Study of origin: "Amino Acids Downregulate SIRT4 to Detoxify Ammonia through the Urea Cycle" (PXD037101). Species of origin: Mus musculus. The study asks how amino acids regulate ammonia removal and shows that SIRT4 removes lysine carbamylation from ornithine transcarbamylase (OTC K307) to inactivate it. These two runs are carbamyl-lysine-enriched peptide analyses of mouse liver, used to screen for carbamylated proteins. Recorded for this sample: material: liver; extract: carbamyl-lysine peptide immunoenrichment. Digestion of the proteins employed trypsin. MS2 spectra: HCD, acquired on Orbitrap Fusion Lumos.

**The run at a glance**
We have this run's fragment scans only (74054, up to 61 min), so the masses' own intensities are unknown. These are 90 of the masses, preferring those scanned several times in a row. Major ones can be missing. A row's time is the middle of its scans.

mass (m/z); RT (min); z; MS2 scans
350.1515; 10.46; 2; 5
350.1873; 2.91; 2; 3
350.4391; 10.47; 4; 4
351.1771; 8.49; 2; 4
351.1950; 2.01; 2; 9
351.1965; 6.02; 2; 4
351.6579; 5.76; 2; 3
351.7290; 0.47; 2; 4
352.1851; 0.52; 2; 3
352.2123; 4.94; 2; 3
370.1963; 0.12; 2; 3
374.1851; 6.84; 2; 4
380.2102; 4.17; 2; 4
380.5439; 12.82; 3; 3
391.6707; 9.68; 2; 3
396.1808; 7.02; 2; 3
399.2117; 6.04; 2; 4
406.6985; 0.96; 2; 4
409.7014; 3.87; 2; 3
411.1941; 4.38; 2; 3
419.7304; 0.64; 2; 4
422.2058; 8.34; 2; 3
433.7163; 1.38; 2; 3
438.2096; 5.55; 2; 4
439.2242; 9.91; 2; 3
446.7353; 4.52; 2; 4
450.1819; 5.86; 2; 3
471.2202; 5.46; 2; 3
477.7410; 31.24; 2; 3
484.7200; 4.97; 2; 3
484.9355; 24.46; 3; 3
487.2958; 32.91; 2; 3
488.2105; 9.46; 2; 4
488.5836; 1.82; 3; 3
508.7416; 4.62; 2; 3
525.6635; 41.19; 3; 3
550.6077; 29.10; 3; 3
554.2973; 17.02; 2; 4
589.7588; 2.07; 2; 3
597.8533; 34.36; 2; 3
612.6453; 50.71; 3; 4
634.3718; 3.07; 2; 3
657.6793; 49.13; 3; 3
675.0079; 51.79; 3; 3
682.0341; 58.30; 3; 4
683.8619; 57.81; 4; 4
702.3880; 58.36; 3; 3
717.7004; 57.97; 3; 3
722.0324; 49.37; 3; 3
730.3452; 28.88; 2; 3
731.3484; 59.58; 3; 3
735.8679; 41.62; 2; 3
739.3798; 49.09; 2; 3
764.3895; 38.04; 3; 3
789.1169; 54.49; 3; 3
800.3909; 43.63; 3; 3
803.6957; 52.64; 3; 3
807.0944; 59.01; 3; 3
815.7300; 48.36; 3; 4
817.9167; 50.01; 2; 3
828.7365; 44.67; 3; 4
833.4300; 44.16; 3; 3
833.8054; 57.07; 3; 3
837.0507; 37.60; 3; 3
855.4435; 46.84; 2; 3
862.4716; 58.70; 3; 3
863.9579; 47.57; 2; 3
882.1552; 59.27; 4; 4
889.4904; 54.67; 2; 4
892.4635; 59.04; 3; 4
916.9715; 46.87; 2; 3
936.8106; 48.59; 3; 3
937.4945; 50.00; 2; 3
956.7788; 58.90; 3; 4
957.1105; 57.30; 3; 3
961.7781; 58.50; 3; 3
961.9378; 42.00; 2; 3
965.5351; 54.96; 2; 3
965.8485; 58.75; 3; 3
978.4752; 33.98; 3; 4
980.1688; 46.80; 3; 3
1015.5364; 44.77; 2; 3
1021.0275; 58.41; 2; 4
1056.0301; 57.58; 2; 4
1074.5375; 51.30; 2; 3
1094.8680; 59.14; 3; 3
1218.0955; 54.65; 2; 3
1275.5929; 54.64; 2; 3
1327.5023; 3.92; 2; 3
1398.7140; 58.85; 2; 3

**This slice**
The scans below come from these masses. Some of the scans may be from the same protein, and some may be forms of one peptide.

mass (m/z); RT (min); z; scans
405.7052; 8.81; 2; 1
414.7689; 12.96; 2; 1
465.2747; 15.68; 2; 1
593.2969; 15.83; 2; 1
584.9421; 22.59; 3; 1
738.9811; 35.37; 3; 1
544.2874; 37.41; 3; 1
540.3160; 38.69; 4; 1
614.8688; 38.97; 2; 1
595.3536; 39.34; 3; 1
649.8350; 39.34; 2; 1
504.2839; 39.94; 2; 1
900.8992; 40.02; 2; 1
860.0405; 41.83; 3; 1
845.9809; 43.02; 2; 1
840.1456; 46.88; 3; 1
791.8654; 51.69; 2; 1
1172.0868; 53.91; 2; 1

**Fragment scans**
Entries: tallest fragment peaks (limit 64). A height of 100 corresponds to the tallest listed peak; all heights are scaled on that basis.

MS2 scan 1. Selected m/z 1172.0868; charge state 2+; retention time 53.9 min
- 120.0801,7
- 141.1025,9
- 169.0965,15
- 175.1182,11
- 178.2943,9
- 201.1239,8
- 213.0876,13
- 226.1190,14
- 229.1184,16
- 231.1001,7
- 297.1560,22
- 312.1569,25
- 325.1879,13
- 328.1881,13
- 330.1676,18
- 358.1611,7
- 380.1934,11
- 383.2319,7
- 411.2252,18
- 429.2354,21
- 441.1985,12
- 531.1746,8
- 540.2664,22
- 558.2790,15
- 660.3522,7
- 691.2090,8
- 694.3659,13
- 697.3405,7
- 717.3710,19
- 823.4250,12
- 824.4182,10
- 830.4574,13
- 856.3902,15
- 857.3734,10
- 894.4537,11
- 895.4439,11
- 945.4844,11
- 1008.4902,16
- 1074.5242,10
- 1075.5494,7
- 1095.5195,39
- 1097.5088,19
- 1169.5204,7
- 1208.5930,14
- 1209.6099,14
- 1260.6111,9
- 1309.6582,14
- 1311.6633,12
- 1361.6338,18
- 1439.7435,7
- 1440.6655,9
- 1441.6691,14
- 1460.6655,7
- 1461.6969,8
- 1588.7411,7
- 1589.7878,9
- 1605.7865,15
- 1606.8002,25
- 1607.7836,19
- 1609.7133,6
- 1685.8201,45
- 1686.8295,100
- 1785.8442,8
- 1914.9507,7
Annotation: 660.3522 (y6), 717.3710 (y7 +G), 830.4574 (y8 +I), 945.4844 (y9 +D), 1074.5242 (y10 +E), 1260.6111 (y11 +W), 1361.6338 (y12 +T), 1589.7878 (y14 +Q[Deamidated]V), 1686.8295 (y15 +P), 1914.9507 (y17 +EV), 231.1001 (b2 +ET), 330.1676 (b3 +V), 429.2354 (b4 +V), 558.2790 (b5 +E), 213.0876 (b2-H2O), 312.1569 (b3-H2O), 411.2252 (b4-H2O), 540.2664 (b5-H2O), 328.1881 (int. VVE), 358.1611 (int. EDI)
ID: ETVVEVPQ[Deamidated]VTWEDIGGLEDVK
Chance of being right: 85%
Alternatives: none close

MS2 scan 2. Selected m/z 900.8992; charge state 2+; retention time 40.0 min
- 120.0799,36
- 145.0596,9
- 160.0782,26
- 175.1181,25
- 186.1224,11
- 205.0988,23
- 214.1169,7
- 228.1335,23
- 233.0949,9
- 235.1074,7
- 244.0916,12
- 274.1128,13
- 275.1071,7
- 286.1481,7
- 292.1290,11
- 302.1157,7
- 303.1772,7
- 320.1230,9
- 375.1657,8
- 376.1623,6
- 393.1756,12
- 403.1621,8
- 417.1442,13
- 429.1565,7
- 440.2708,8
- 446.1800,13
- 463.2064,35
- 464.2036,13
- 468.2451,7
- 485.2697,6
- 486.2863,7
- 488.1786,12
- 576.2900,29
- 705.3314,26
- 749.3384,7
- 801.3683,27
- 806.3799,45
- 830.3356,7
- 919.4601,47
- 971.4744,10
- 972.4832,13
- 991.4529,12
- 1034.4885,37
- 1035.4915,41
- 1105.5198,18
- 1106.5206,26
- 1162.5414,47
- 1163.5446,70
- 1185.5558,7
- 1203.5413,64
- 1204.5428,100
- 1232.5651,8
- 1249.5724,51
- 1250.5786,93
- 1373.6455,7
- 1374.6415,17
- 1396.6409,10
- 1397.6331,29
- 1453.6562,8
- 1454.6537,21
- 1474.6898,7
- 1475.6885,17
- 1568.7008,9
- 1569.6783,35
Annotation: 175.1181 (y1 +R), 303.1772 (y2 +Q), 463.2064 (y3 +C[Carbamidomethyl]), 576.2900 (y4 +I), 705.3314 (y5 +E), 806.3799 (y6 +T), 919.4601 (y7 +L), 1034.4885 (y8 +D), 1105.5198 (y9 +A), 1162.5414 (y10 +G), 1249.5724 (y11 +S), 1396.6409 (y12 +F), 1453.6562 (y13 +G), 1568.7008 (y14 +N[Deamidated]), 233.0949 (b2 +MT), 286.1481 (y2-NH3), 446.1800 (y3-NH3), 1232.5651 (y11-NH3), 205.0988 (a2), 320.1230 (a3), 244.0916 (int. GAD), 292.1290 (int. GFS), 403.1621 (int. EIC[Carbamidomethyl]), 120.0799 (Imm-F), 1035.4915 (y8 isotope)
ID: MTN[Deamidated]GFSGADLTEIC[Carbamidomethyl]QR
Chance of being right: 35%
Alternatives: none close

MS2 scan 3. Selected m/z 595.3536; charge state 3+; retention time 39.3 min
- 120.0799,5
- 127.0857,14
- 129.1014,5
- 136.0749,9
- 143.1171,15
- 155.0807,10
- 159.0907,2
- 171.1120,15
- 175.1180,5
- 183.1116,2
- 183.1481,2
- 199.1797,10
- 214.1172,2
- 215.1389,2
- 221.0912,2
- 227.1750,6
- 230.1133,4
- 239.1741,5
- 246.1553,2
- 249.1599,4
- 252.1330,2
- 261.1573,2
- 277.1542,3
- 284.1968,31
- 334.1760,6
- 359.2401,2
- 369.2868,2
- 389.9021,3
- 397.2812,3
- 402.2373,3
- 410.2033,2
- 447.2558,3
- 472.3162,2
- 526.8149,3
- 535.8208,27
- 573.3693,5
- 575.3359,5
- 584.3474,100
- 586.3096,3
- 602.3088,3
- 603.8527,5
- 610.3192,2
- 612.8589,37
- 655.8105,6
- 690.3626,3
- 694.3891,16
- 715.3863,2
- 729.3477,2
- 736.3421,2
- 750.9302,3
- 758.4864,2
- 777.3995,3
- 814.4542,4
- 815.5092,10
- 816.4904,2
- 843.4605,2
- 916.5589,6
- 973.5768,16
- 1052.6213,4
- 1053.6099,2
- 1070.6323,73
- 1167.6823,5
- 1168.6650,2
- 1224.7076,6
Annotation: 175.1180 (y1 +R), 246.1553 (y2 +A), 359.2401 (y3 +I), 573.3693 (y5 +TL), 758.4864 (y6 +K[Carbamidomethyl]), 815.5092 (y7 +G), 916.5589 (y8 +T), 973.5768 (y9 +G), 1070.6323 (y10 +P), 535.8208 (y10^2+), 1167.6823 (y11 +P), 584.3474 (y11^2+), 1224.7076 (y12 +G), 612.8589 (y12^2+), 694.3891 (y13^2+ +Y), 750.9302 (y14^2+ +L), 171.1120 (b2 +GI), 284.1968 (b3 +L), 397.2812 (b4 +L), 1052.6213 (y10-H2O), 1053.6099 (y10-NH3), 526.8149 (y10-H2O^2+), 575.3359 (y11-H2O^2+), 603.8527 (y12-H2O^2+), 143.1171 (a2), 369.2868 (a4), 127.0857 (int. GP-CO), 155.0807 (int. GP), 199.1797 (int. IL-CO), 215.1389 (int. TL), 221.0912 (int. YG), 227.1750 (int. IL), 249.1599 (int. LY-CO), 252.1330 (int. GPP), 277.1542 (int. LY), 334.1760 (int. LYG), 410.2033 (int. PPGTG), 136.0749 (Imm-Y)
ID: GILLYGPPGTGK[Carbamidomethyl]TLIAR
Chance of being right: 90%
Alternatives: none close

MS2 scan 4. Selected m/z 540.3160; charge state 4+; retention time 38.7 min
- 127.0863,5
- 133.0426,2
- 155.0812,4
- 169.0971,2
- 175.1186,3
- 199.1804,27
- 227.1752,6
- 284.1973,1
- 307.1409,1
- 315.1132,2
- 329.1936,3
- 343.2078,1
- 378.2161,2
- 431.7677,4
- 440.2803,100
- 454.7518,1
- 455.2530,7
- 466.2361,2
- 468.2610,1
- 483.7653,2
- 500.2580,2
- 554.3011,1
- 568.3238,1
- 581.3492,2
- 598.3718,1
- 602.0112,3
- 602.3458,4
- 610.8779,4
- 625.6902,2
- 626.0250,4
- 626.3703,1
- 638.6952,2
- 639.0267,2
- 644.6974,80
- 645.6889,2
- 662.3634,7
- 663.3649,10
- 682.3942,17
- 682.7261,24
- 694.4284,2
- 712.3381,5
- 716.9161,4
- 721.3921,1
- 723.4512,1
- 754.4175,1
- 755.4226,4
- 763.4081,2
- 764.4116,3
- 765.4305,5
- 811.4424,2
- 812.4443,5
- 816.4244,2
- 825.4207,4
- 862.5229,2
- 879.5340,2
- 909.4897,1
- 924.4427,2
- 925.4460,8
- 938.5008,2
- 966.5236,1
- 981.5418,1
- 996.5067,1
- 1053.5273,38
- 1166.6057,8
Annotation: 175.1186 (y1 +R), 329.1936 (y3 +PG), 598.3718 (y5 +LR), 440.2803 (y8^2+ +PAI), 610.8779 (y11^2+ +IID), 716.9161 (y13^2+ +PD), 568.3238 (y15^3+ +NR), 602.0112 (y16^3+ +T), 625.6902 (y17^3+ +A), 644.6974 (y18^3+ +G), 682.3942 (y19^3+ +I), 227.1752 (b2 +II), 284.1973 (b3 +G), 938.5008 (b9), 581.3492 (y5-NH3), 694.4284 (y6-NH3), 862.5229 (y8-NH3), 431.7677 (y8-NH3^2+), 199.1804 (a2), 127.0863 (int. PG-CO), 155.0812 (int. PG), 169.0971 (int. PA), 602.3458 (y16^3+ isotope), 626.0250 (y17^3+ isotope), 682.7261 (y19^3+ isotope)
ID: IIGATNRPDIIDPAILRPGR
Chance of being right: 99%
Alternatives: none close

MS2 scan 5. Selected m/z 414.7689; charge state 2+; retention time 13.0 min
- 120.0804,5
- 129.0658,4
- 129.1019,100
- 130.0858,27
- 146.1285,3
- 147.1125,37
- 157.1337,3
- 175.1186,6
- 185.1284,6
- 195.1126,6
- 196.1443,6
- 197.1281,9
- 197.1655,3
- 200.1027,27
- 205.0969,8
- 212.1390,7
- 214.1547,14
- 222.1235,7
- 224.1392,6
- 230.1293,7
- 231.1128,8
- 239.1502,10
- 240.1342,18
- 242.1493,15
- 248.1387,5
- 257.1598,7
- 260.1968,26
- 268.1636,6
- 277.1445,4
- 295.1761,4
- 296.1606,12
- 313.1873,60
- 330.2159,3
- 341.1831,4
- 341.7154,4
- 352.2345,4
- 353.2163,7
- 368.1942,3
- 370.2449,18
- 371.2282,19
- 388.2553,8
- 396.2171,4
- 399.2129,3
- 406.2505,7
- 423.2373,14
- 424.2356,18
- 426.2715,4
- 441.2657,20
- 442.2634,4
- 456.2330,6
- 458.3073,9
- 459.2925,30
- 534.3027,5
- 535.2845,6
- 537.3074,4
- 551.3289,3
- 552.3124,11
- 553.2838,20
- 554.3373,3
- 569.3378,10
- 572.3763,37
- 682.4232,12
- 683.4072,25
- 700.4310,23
Annotation: 147.1125 (y1 +K), 260.1968 (y2 +I), 388.2553 (y3 +Q), 459.2925 (y4 +A), 572.3763 (y5 +L), 700.4310 (y6 +Q), 257.1598 (b2 +KQ), 370.2449 (b3 +L), 569.3378 (b5 +AQ), 682.4232 (b6 +I), 341.7154 (b6^2+), 129.1019 (y1-H2O), 130.0858 (y1-NH3), 371.2282 (y3-NH3), 442.2634 (y4-NH3), 683.4072 (y6-NH3), 239.1502 (b2-H2O), 240.1342 (b2-NH3), 352.2345 (b3-H2O), 353.2163 (b3-NH3), 212.1390 (b4-H2O^2+), 551.3289 (b5-H2O), 552.3124 (b5-NH3), 406.2505 (p-NH3^2+), 157.1337 (int. LA-CO), 185.1284 (int. LA), 200.1027 (int. AQ), 214.1547 (int. QL-CO), 242.1493 (int. QL), 313.1873 (int. QLA), 426.2715 (int. LAQI)
ID: KQLAQIK
Chance of being right: 99%
Alternatives: none close

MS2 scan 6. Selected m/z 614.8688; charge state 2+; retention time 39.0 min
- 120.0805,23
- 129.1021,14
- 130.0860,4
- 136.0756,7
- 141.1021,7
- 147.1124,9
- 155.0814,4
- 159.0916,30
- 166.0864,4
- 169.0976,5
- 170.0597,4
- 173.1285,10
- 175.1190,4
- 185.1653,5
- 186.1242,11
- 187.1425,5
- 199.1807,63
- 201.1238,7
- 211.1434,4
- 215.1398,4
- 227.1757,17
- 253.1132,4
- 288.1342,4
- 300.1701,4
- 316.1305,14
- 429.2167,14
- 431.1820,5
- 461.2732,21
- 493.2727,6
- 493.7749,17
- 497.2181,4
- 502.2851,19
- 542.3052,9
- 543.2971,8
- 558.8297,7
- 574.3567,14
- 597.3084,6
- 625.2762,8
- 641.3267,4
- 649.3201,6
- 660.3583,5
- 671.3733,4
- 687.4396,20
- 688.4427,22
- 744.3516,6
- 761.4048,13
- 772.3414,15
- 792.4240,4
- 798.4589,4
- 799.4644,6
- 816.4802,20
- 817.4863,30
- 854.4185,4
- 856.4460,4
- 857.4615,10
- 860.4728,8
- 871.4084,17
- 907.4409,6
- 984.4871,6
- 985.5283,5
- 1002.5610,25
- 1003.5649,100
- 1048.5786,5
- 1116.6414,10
Annotation: 147.1124 (y1 +K), 461.2732 (y3 +K[Carbamidomethyl]E), 574.3567 (y4 +I), 687.4396 (y5 +L), 816.4802 (y6 +E), 1002.5610 (y7 +W), 227.1757 (b2 +II), 129.1021 (y1-H2O), 130.0860 (y1-NH3), 799.4644 (y6-NH3), 985.5283 (y7-NH3), 493.2727 (y7-NH3^2+), 199.1807 (a2), 429.2167 (int. IWE), 159.0916 (Imm-W)
ID: IIWELIK[Carbamidomethyl]EK
Chance of being right: 70%
Alternatives: none close

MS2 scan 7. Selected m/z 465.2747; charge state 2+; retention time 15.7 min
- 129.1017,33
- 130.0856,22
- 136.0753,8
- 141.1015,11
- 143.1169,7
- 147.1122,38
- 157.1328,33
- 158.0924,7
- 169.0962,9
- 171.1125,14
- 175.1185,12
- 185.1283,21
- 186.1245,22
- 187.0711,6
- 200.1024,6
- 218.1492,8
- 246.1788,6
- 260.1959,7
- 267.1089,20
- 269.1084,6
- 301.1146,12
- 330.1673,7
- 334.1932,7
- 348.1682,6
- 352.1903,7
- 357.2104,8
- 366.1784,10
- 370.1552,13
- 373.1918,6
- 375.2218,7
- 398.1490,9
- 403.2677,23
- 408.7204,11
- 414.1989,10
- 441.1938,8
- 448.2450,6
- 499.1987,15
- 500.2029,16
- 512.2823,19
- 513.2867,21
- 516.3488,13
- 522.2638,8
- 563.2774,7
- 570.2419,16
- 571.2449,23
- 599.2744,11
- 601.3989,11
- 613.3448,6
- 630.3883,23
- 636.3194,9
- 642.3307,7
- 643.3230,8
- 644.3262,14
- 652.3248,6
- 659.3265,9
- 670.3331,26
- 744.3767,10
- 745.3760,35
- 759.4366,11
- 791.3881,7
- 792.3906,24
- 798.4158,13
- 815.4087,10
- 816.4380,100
Annotation: 147.1122 (y1 +K), 218.1492 (y2 +A), 403.2677 (y3 +K[Carbamidomethyl]), 516.3488 (y4 +L), 630.3883 (y5 +N), 759.4366 (y6 +E), 171.1125 (b2 +LG), 414.1989 (b4 +EN), 129.1017 (y1-H2O), 130.0856 (y1-NH3), 143.1169 (a2)
ID: LGENLK[Carbamidomethyl]AK
Chance of being right: 90%
Alternatives: none close

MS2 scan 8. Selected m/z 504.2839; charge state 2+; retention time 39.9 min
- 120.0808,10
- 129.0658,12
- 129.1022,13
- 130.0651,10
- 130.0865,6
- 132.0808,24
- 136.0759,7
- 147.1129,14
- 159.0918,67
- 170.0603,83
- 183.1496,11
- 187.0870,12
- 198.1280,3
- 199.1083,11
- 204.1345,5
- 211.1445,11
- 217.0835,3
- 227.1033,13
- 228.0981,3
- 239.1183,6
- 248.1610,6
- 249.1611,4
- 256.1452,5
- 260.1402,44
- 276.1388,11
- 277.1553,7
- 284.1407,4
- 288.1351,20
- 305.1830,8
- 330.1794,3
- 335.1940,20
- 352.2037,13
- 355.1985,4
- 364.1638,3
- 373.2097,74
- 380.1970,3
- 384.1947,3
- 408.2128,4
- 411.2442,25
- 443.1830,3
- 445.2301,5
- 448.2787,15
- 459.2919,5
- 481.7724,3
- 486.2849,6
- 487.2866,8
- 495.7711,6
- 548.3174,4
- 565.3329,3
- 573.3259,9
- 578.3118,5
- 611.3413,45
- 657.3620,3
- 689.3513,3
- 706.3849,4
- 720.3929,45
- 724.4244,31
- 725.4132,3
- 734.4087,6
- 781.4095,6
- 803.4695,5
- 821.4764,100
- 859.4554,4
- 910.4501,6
Annotation: 147.1129 (y1 +K), 248.1610 (y2 +T), 335.1940 (y3 +S), 448.2787 (y4 +L), 611.3413 (y5 +Y), 724.4244 (y6 +L), 821.4764 (y7 +P), 411.2442 (y7^2+), 284.1407 (b2 +WP), 129.1022 (y1-H2O), 130.0865 (y1-NH3), 803.4695 (y7-H2O), 256.1452 (a2), 495.7711 (p-NH3^2+), 136.0759 (Imm-Y), 159.0918 (Imm-W)
ID: WPLYLSTK
Chance of being right: 99%
Alternatives: none close

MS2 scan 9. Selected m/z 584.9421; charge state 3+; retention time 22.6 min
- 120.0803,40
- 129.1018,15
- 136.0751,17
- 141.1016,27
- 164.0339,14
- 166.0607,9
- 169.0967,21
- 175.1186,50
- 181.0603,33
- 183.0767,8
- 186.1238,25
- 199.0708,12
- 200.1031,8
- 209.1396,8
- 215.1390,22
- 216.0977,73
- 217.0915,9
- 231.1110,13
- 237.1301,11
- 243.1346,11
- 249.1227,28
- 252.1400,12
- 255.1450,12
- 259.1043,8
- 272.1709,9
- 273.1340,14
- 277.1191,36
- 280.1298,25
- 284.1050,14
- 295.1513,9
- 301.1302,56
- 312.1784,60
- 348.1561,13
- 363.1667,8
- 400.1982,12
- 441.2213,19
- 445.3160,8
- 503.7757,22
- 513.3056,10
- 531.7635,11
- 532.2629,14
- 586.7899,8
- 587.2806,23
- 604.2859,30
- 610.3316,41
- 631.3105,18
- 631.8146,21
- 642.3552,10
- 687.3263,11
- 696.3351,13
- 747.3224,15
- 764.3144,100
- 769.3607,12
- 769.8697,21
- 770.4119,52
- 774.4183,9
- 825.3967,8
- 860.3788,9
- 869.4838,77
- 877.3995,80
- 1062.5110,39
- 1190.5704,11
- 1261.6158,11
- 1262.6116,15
Annotation: 175.1186 (y1 +R), 312.1784 (y2 +H), 441.2213 (y3 +E), 604.2859 (y4 +Y), 764.3144 (y5 +C[Carbamidomethyl]), 877.3995 (y6 +I), 1062.5110 (y7 +K[Carbamidomethyl]), 531.7635 (y7^2+), 1190.5704 (y8 +Q), 1261.6158 (y9 +A), 631.3105 (y9^2+), 769.3607 (y11^2+ +FE), 216.0977 (b2 +SQ), 363.1667 (b3 +F), 295.1513 (y2-NH3), 860.3788 (y6-NH3), 586.7899 (y8-H2O^2+), 587.2806 (y8-NH3^2+), 687.3263 (y10-NH3^2+), 199.0708 (b2-NH3), 200.1031 (int. AQ), 249.1227 (int. FE-CO), 277.1191 (int. FE), 348.1561 (int. FEA), 120.0803 (Imm-F), 136.0751 (Imm-Y), 532.2629 (y7^2+ isotope), 631.8146 (y9^2+ isotope), 1262.6116 (y9 isotope)
ID: SQFEAQK[Carbamidomethyl]IC[Carbamidomethyl]YEHR
Chance of being right: 90%
Alternatives: none close

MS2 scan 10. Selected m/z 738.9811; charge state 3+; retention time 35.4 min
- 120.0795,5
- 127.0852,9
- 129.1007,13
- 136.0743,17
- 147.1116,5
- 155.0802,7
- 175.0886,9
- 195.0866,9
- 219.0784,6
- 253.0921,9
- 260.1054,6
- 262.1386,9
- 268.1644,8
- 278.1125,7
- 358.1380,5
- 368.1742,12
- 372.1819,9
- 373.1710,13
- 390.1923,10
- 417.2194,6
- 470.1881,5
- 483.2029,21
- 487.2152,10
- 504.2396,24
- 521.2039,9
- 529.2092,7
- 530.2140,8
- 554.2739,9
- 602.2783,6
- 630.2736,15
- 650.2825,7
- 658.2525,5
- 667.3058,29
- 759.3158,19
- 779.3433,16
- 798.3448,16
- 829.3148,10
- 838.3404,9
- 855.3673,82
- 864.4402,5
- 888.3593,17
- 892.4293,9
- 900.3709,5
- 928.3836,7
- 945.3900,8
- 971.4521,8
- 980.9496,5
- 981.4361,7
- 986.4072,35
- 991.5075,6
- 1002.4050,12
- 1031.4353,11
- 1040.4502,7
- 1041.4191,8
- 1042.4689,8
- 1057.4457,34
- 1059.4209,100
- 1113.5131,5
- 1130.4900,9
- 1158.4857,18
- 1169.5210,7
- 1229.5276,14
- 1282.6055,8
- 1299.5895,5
Annotation: 147.1116 (y1 +K), 262.1386 (y2 +D), 390.1923 (y3 +Q), 504.2396 (y4 +N), 667.3058 (y5 +Y), 798.3448 (y6 +M), 855.3673 (y7 +G), 986.4072 (y8 +M), 1057.4457 (y9 +A), 368.1742 (b3 +MVH), 483.2029 (b4 +D), 630.2736 (b5 +F), 759.3158 (b6 +E), 888.3593 (b7 +E), 945.3900 (b8 +G), 1002.4050 (b9 +G), 1059.4209 (b10 +G), 530.2140 (b10^2+), 1158.4857 (b11 +V), 1229.5276 (b12 +A), 129.1007 (y1-H2O), 372.1819 (y3-H2O), 373.1710 (y3-NH3), 487.2152 (y4-NH3), 650.2825 (y5-NH3), 838.3404 (y7-NH3), 1041.4191 (b10-H2O), 521.2039 (b10-H2O^2+), 602.2783 (a5), 1130.4900 (a11), 253.0921 (int. HD), 260.1054 (int. AMG), 278.1125 (int. YN), 358.1380 (int. NQD), 120.0795 (Imm-F), 136.0743 (Imm-Y)
ID: MVHDFEEGGGVAMGMYNQDK
Chance of being right: 99%
Alternatives: none close

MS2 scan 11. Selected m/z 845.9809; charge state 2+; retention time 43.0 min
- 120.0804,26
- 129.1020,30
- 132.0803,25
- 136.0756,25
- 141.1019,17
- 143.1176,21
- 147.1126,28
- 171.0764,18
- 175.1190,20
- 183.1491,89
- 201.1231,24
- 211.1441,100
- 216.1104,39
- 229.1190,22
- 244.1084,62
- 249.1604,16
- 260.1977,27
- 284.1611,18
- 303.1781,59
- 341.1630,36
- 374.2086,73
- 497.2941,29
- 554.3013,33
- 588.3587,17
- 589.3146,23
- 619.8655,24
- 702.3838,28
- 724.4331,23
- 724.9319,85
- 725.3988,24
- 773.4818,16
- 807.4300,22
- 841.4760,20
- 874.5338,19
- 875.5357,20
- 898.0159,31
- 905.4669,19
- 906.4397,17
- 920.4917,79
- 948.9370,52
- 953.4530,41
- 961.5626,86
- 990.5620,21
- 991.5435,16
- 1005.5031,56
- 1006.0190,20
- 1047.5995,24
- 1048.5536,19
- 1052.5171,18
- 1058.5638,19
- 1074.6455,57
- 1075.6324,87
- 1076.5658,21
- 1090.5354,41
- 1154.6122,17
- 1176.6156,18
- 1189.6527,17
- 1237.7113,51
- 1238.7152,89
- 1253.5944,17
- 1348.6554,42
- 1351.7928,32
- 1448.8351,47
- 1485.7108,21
Annotation: 147.1126 (y1 +K), 260.1977 (y2 +L), 773.4818 (y6), 874.5338 (y7 +T), 961.5626 (y8 +S), 1074.6455 (y9 +L), 1237.7113 (y10 +Y), 724.4331 (y12^2+ +PL), 244.1084 (b2 +GW), 341.1630 (b3 +P), 129.1020 (y1-H2O), 216.1104 (a2), 374.2086 (int. PLY), 136.0756 (Imm-Y), 875.5357 (y7 isotope)
ID: GWPLYLSTK[Carbamidomethyl]NTILK
Chance of being right: 70%
Alternatives: none close

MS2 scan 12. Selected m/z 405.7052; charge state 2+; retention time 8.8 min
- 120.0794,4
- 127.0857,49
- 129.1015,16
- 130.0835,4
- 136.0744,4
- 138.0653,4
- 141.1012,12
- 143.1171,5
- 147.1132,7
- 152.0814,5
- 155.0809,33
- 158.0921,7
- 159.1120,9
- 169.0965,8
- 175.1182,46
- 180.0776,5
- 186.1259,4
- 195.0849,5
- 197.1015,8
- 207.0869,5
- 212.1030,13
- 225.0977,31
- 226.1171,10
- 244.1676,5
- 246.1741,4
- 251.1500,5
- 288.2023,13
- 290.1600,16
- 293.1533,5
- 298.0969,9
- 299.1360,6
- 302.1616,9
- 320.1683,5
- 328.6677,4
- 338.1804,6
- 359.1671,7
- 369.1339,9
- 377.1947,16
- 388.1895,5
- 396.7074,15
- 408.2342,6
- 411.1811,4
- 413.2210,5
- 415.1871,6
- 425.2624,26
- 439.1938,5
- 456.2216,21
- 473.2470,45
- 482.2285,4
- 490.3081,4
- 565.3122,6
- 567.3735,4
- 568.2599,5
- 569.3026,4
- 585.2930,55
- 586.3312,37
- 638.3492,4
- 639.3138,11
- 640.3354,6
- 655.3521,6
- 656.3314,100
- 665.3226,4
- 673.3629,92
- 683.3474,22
Annotation: 175.1182 (y1 +R), 288.2023 (y2 +L), 425.2624 (y3 +H), 585.2930 (y4 +C[Carbamidomethyl]), 293.1533 (y4^2+), 656.3314 (y5 +A), 328.6677 (y5^2+), 377.1947 (y6^2+ +P), 155.0809 (b2 +GP), 226.1171 (b3 +A), 158.0921 (y1-NH3), 408.2342 (y3-NH3), 568.2599 (y4-NH3), 127.0857 (a2), 141.1012 (int. PA-CO), 169.0965 (int. PA), 251.1500 (int. HL), 298.0969 (int. C[Carbamidomethyl]H), 369.1339 (int. AC[Carbamidomethyl]H), 411.1811 (int. C[Carbamidomethyl]HL)
ID: GPAC[Carbamidomethyl]HLR
Chance of being right: 99%
Alternatives: none close

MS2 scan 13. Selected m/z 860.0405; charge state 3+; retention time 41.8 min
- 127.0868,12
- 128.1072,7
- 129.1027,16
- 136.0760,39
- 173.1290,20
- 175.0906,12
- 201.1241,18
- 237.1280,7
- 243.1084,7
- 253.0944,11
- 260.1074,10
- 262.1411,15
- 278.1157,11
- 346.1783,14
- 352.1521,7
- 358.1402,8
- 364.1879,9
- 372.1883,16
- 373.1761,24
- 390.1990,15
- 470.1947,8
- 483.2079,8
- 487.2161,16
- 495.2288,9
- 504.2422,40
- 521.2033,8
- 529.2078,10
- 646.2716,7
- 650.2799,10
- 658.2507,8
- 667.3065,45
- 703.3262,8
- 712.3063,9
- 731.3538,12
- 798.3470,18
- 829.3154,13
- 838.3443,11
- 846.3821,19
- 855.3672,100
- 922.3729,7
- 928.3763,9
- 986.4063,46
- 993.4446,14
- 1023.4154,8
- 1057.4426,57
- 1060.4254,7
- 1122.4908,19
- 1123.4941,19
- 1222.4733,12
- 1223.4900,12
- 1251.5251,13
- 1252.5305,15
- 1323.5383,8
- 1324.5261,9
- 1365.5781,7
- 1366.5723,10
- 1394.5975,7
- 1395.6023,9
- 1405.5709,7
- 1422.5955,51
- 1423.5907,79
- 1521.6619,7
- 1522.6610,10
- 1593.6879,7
Against scan 10, the neutral mass is about 363.18 Da heavier. The peaks in common include that scan's y2, y3, y4, y5, y6, y7, y8 and y9. Shifted by that mass: that scan's b3 to 731.3538 (b6 here), b4 to 846.3821 (b7 here), b5 to 993.4446 (b8 here), b6 to 1122.4908 (b9 here), b7 to 1251.5251 (b10 here).
Annotation: 262.1411 (y2 +DK), 390.1990 (y3 +Q), 504.2422 (y4 +N), 667.3065 (y5 +Y), 798.3470 (y6 +M), 855.3672 (y7 +G), 986.4063 (y8 +M), 1057.4426 (y9 +A), 201.1241 (b2 +VT), 364.1879 (b3 +Y), 495.2288 (b4 +M), 731.3538 (b6 +VH), 846.3821 (b7 +D), 993.4446 (b8 +F), 1122.4908 (b9 +E), 1251.5251 (b10 +E), 1365.5781 (b12 +GG), 1422.5955 (b13 +G), 1521.6619 (b14 +V), 129.1027 (y1-H2O), 372.1883 (y3-H2O), 373.1761 (y3-NH3), 487.2161 (y4-NH3), 650.2799 (y5-NH3), 838.3443 (y7-NH3), 1252.5305 (y12-H2O), 346.1783 (b3-H2O), 173.1290 (a2), 1394.5975 (a13), 243.1084 (int. NQ), 253.0944 (int. HD), 260.1074 (int. AMG), 278.1157 (int. YN), 521.2033 (int. YNQD), 529.2078 (int. HDFE), 136.0760 (Imm-Y), 1123.4941 (b9 isotope), 1366.5723 (b12 isotope), 1395.6023 (a13 isotope), 1423.5907 (b13 isotope), 1522.6610 (b14 isotope)
ID: VTYMVHDFEEGGGVAMGMYNQDK
Chance of being right: 99%
Alternatives: none close

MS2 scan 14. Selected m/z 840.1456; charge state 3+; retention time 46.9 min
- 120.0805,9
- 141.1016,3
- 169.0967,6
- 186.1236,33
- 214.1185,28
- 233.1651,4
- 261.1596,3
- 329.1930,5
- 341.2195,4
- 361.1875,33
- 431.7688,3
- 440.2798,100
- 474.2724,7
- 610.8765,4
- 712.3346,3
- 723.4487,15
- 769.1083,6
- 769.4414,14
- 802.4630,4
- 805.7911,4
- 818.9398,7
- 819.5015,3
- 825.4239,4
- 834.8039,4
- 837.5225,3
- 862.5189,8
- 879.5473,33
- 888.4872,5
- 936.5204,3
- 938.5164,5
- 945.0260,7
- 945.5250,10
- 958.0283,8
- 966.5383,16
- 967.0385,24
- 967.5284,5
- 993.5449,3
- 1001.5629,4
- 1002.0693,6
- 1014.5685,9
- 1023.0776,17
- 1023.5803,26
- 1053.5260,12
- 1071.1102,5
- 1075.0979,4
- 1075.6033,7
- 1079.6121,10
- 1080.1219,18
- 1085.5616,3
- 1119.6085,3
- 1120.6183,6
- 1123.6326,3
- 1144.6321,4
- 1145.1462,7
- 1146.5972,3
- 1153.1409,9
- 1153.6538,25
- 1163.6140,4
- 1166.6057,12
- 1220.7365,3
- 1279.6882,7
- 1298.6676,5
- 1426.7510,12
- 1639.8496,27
Compared with scan 4, the neutral mass is about 360.18 Da heavier. Recurring here: that scan's y3, y8^2+ and y11^2+. Moved by the same mass: scan 4's b9 to 1298.6676 (b12 here).
Annotation: 329.1930 (y3 +PGR), 879.5473 (y8), 440.2798 (y8^2+), 1220.7365 (y11 +IID), 610.8765 (y11^2+), 966.5383 (y18^2+), 1023.0776 (y19^2+ +I), 1079.6121 (y20^2+ +I), 1153.1409 (y21^2+ +F), 769.1083 (y21^3+), 214.1185 (b2 +NV), 361.1875 (b3 +F), 474.2724 (b4 +I), 1298.6676 (b12), 1639.8496 (b15 +IID), 862.5189 (y8-NH3), 431.7688 (y8-NH3^2+), 958.0283 (y18-NH3^2+), 1014.5685 (y19-NH3^2+), 1071.1102 (y20-NH3^2+), 1144.6321 (y21-NH3^2+), 186.1236 (a2), 141.1016 (int. PA-CO), 169.0967 (int. PA), 233.1651 (int. FI-CO), 261.1596 (int. FI), 120.0805 (Imm-F), 769.4414 (y21^3+ isotope), 967.0385 (y18^2+ isotope), 1023.5803 (y19^2+ isotope), 1080.1219 (y20^2+ isotope)
ID: NVFIIGATNRPDIIDPAILRPGR
Chance of being right: 90%
Alternatives: none close

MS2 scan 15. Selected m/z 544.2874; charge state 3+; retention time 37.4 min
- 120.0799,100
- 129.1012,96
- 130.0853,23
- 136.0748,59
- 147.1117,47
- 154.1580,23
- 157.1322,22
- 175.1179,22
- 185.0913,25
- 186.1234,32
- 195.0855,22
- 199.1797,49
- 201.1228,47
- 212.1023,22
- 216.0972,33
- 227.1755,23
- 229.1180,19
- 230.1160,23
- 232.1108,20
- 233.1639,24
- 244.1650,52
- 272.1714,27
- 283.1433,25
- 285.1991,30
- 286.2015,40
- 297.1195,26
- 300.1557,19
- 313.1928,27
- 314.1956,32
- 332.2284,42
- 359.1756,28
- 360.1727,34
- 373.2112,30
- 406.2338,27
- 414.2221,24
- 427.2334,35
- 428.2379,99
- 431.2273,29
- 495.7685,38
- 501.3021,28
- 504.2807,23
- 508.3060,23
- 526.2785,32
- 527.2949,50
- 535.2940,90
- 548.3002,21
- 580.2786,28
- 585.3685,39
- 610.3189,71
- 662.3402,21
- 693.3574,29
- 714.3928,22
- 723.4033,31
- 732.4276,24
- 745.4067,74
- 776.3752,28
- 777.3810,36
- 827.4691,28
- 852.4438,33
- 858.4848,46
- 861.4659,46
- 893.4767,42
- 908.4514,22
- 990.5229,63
Annotation: 147.1117 (y1 +K), 332.2284 (y2 +K[Carbamidomethyl]), 610.3189 (y4 +YD), 723.4033 (y5 +I), 852.4438 (y6 +E), 414.2221 (y9^3+ +IFQ), 504.2807 (b4), 908.4514 (b7 +FQE), 129.1012 (y1-H2O), 130.0853 (y1-NH3), 120.0799 (Imm-F), 136.0748 (Imm-Y)
ID: FKDIFQEIYDK[Carbamidomethyl]K
Chance of being right: 75%
Alternatives: none close

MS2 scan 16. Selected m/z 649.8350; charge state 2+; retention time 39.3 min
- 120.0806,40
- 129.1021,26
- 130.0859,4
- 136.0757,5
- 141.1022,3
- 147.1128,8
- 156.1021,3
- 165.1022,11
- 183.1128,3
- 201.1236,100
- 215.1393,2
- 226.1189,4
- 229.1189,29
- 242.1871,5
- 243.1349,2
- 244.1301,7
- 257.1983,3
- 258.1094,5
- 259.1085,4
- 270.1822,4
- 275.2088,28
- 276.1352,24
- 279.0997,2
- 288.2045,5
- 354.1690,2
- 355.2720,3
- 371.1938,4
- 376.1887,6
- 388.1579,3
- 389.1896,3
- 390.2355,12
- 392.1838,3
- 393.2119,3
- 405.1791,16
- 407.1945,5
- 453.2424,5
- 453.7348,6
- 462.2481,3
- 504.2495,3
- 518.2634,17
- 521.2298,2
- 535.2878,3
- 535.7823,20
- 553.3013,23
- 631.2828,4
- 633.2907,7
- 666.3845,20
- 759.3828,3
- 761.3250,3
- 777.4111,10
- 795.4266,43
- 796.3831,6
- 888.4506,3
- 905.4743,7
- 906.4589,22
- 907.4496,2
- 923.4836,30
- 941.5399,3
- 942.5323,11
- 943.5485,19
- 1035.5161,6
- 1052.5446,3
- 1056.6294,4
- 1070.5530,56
Annotation: 147.1128 (y1 +K), 275.2088 (y2 +K), 390.2355 (y3 +D), 553.3013 (y4 +Y), 666.3845 (y5 +I), 795.4266 (y6 +E), 923.4836 (y7 +Q), 462.2481 (y7^2+), 1070.5530 (y8 +F), 535.7823 (y8^2+), 229.1189 (b2 +DI), 376.1887 (b3 +F), 504.2495 (b4 +Q), 633.2907 (b5 +E), 129.1021 (y1-H2O), 130.0859 (y1-NH3), 257.1983 (y2-H2O), 535.2878 (y4-H2O), 777.4111 (y6-H2O), 905.4743 (y7-H2O), 906.4589 (y7-NH3), 453.2424 (y7-H2O^2+), 453.7348 (y7-NH3^2+), 1052.5446 (y8-H2O), 201.1236 (a2), 215.1393 (int. EI-CO), 243.1349 (int. EI), 244.1301 (int. DK), 258.1094 (int. QE), 276.1352 (int. FQ), 279.0997 (int. YD), 371.1938 (int. QEI), 392.1838 (int. IYD), 405.1791 (int. FQE), 407.1945 (int. YDK), 518.2634 (int. IFQE), 521.2298 (int. EIYD), 120.0806 (Imm-F), 136.0757 (Imm-Y)
ID: DIFQEIYDKK
Chance of being right: 99%
Alternatives: none close

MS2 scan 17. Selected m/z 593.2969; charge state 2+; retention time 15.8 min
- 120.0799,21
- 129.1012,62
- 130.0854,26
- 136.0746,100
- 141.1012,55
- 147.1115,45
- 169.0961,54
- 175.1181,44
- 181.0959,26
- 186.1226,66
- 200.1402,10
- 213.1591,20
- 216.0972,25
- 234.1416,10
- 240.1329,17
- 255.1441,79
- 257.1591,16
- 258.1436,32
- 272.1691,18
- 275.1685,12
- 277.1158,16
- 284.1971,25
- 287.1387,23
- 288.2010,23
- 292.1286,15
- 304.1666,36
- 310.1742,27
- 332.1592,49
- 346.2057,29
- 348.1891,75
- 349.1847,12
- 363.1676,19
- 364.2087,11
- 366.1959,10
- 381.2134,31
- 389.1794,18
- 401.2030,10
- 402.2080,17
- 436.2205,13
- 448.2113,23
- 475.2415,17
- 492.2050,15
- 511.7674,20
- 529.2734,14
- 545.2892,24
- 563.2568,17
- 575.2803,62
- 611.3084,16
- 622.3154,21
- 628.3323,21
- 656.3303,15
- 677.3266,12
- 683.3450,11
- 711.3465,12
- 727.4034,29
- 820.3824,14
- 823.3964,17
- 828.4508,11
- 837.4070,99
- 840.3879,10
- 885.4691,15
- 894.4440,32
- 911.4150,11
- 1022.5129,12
Annotation: 147.1115 (y1 +K), 275.1685 (y2 +Q), 346.2057 (y3 +A), 475.2415 (y4 +E), 622.3154 (y5 +F), 837.4070 (y7 +SQ), 1022.5129 (y8 +K[Carbamidomethyl]), 511.7674 (y8^2+), 349.1847 (b2 +YK[Carbamidomethyl]), 436.2205 (b3 +S), 711.3465 (b5 +QF), 840.3879 (b6 +E), 911.4150 (b7 +A), 129.1012 (y1-H2O), 130.0854 (y1-NH3), 257.1591 (y2-H2O), 258.1436 (y2-NH3), 820.3824 (y7-NH3), 332.1592 (b2-NH3), 683.3450 (a5), 492.2050 (int. SQFE), 120.0799 (Imm-F), 136.0746 (Imm-Y)
ID: YK[Carbamidomethyl]SQFEAQK
Chance of being right: 90%
Alternatives: none close

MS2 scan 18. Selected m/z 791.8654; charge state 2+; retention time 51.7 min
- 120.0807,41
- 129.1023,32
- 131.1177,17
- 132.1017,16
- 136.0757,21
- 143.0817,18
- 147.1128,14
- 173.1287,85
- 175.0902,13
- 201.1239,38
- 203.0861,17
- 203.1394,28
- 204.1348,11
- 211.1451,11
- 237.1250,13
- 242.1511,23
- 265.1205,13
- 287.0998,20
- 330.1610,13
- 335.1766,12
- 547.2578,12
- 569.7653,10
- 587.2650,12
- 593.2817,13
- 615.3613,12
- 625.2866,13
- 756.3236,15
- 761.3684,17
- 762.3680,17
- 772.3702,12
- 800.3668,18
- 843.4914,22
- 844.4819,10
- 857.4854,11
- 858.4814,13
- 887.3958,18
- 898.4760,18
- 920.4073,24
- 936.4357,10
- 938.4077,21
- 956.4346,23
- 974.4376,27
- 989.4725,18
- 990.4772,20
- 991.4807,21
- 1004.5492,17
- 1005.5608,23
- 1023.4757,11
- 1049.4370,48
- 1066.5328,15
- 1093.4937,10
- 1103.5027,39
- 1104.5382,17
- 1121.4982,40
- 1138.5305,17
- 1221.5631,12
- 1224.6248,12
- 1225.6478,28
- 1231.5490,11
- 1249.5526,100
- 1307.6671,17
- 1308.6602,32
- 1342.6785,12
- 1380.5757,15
Annotation: 132.1017 (y1 +L), 203.1394 (y2 +A), 991.4807 (y9), 1138.5305 (y10 +F), 569.7653 (y10^2+), 201.1239 (b2 +SI), 330.1610 (b3 +E), 800.3668 (b7), 887.3958 (b8 +S), 974.4376 (b9 +S), 1121.4982 (b10 +F), 1249.5526 (b11 +Q), 625.2866 (b11^2+), 1380.5757 (b12 +M), 1231.5490 (b11-H2O), 173.1287 (a2), 772.3702 (a7), 1093.4937 (a10), 1221.5631 (a11), 120.0807 (Imm-F)
ID: SIEDFAHSSFQMAL
Chance of being right: 99%
Alternatives: none close

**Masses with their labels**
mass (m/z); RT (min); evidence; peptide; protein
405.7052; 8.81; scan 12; GPAC[Carbamidomethyl]HLR; Scfd2
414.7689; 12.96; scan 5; KQLAQIK; Vcp
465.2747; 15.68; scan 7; LGENLK[Carbamidomethyl]AK; Idh1
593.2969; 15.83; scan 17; YK[Carbamidomethyl]SQFEAQK; Idh1
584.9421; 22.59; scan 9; SQFEAQK[Carbamidomethyl]IC[Carbamidomethyl]YEHR; Idh1
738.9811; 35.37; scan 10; MVHDFEEGGGVAMGMYNQDK; Idh1
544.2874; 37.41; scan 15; FKDIFQEIYDK[Carbamidomethyl]K (uncertain); Idh1, if the peptide is right
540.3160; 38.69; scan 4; IIGATNRPDIIDPAILRPGR; Vcp
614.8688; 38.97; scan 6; IIWELIK[Carbamidomethyl]EK (uncertain); Idh1, if the peptide is right
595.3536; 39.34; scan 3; GILLYGPPGTGK[Carbamidomethyl]TLIAR; Vcp
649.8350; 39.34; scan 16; DIFQEIYDKK; Idh1
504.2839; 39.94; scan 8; WPLYLSTK; Idh1 (or a close relative)
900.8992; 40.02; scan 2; MTN[Deamidated]GFSGADLTEIC[Carbamidomethyl]QR (only a guess); Vcp, if the peptide is right
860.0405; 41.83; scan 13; VTYMVHDFEEGGGVAMGMYNQDK; Idh1
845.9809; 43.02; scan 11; GWPLYLSTK[Carbamidomethyl]NTILK (uncertain); Idh1, if the peptide is right
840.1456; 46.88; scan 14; NVFIIGATNRPDIIDPAILRPGR; Vcp
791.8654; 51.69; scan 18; SIEDFAHSSFQMAL; Idh1
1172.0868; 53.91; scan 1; ETVVEVPQ[Deamidated]VTWEDIGGLEDVK; Vcp

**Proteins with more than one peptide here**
- Scans 1, 3, 4, 5 and 14: 5 peptides of Transitional endoplasmic reticulum ATPase (Vcp, Q01853). These scans cover residues 211-217, 240-256, 466-486 and 616-638 of its 806 residues. Scan 2 may belong here too.
- Scans 7, 8, 9, 10, 13, 16, 17 and 18: 8 peptides of Isocitrate dehydrogenase [NADP] cytoplasmic (Idh1, O88844). These scans cover residues 165-201, 205-212, 225-249 and 401-408 of its 414 residues. 1 of the peptides could also come from a close relative. Scans 6, 11 and 15 may belong here too.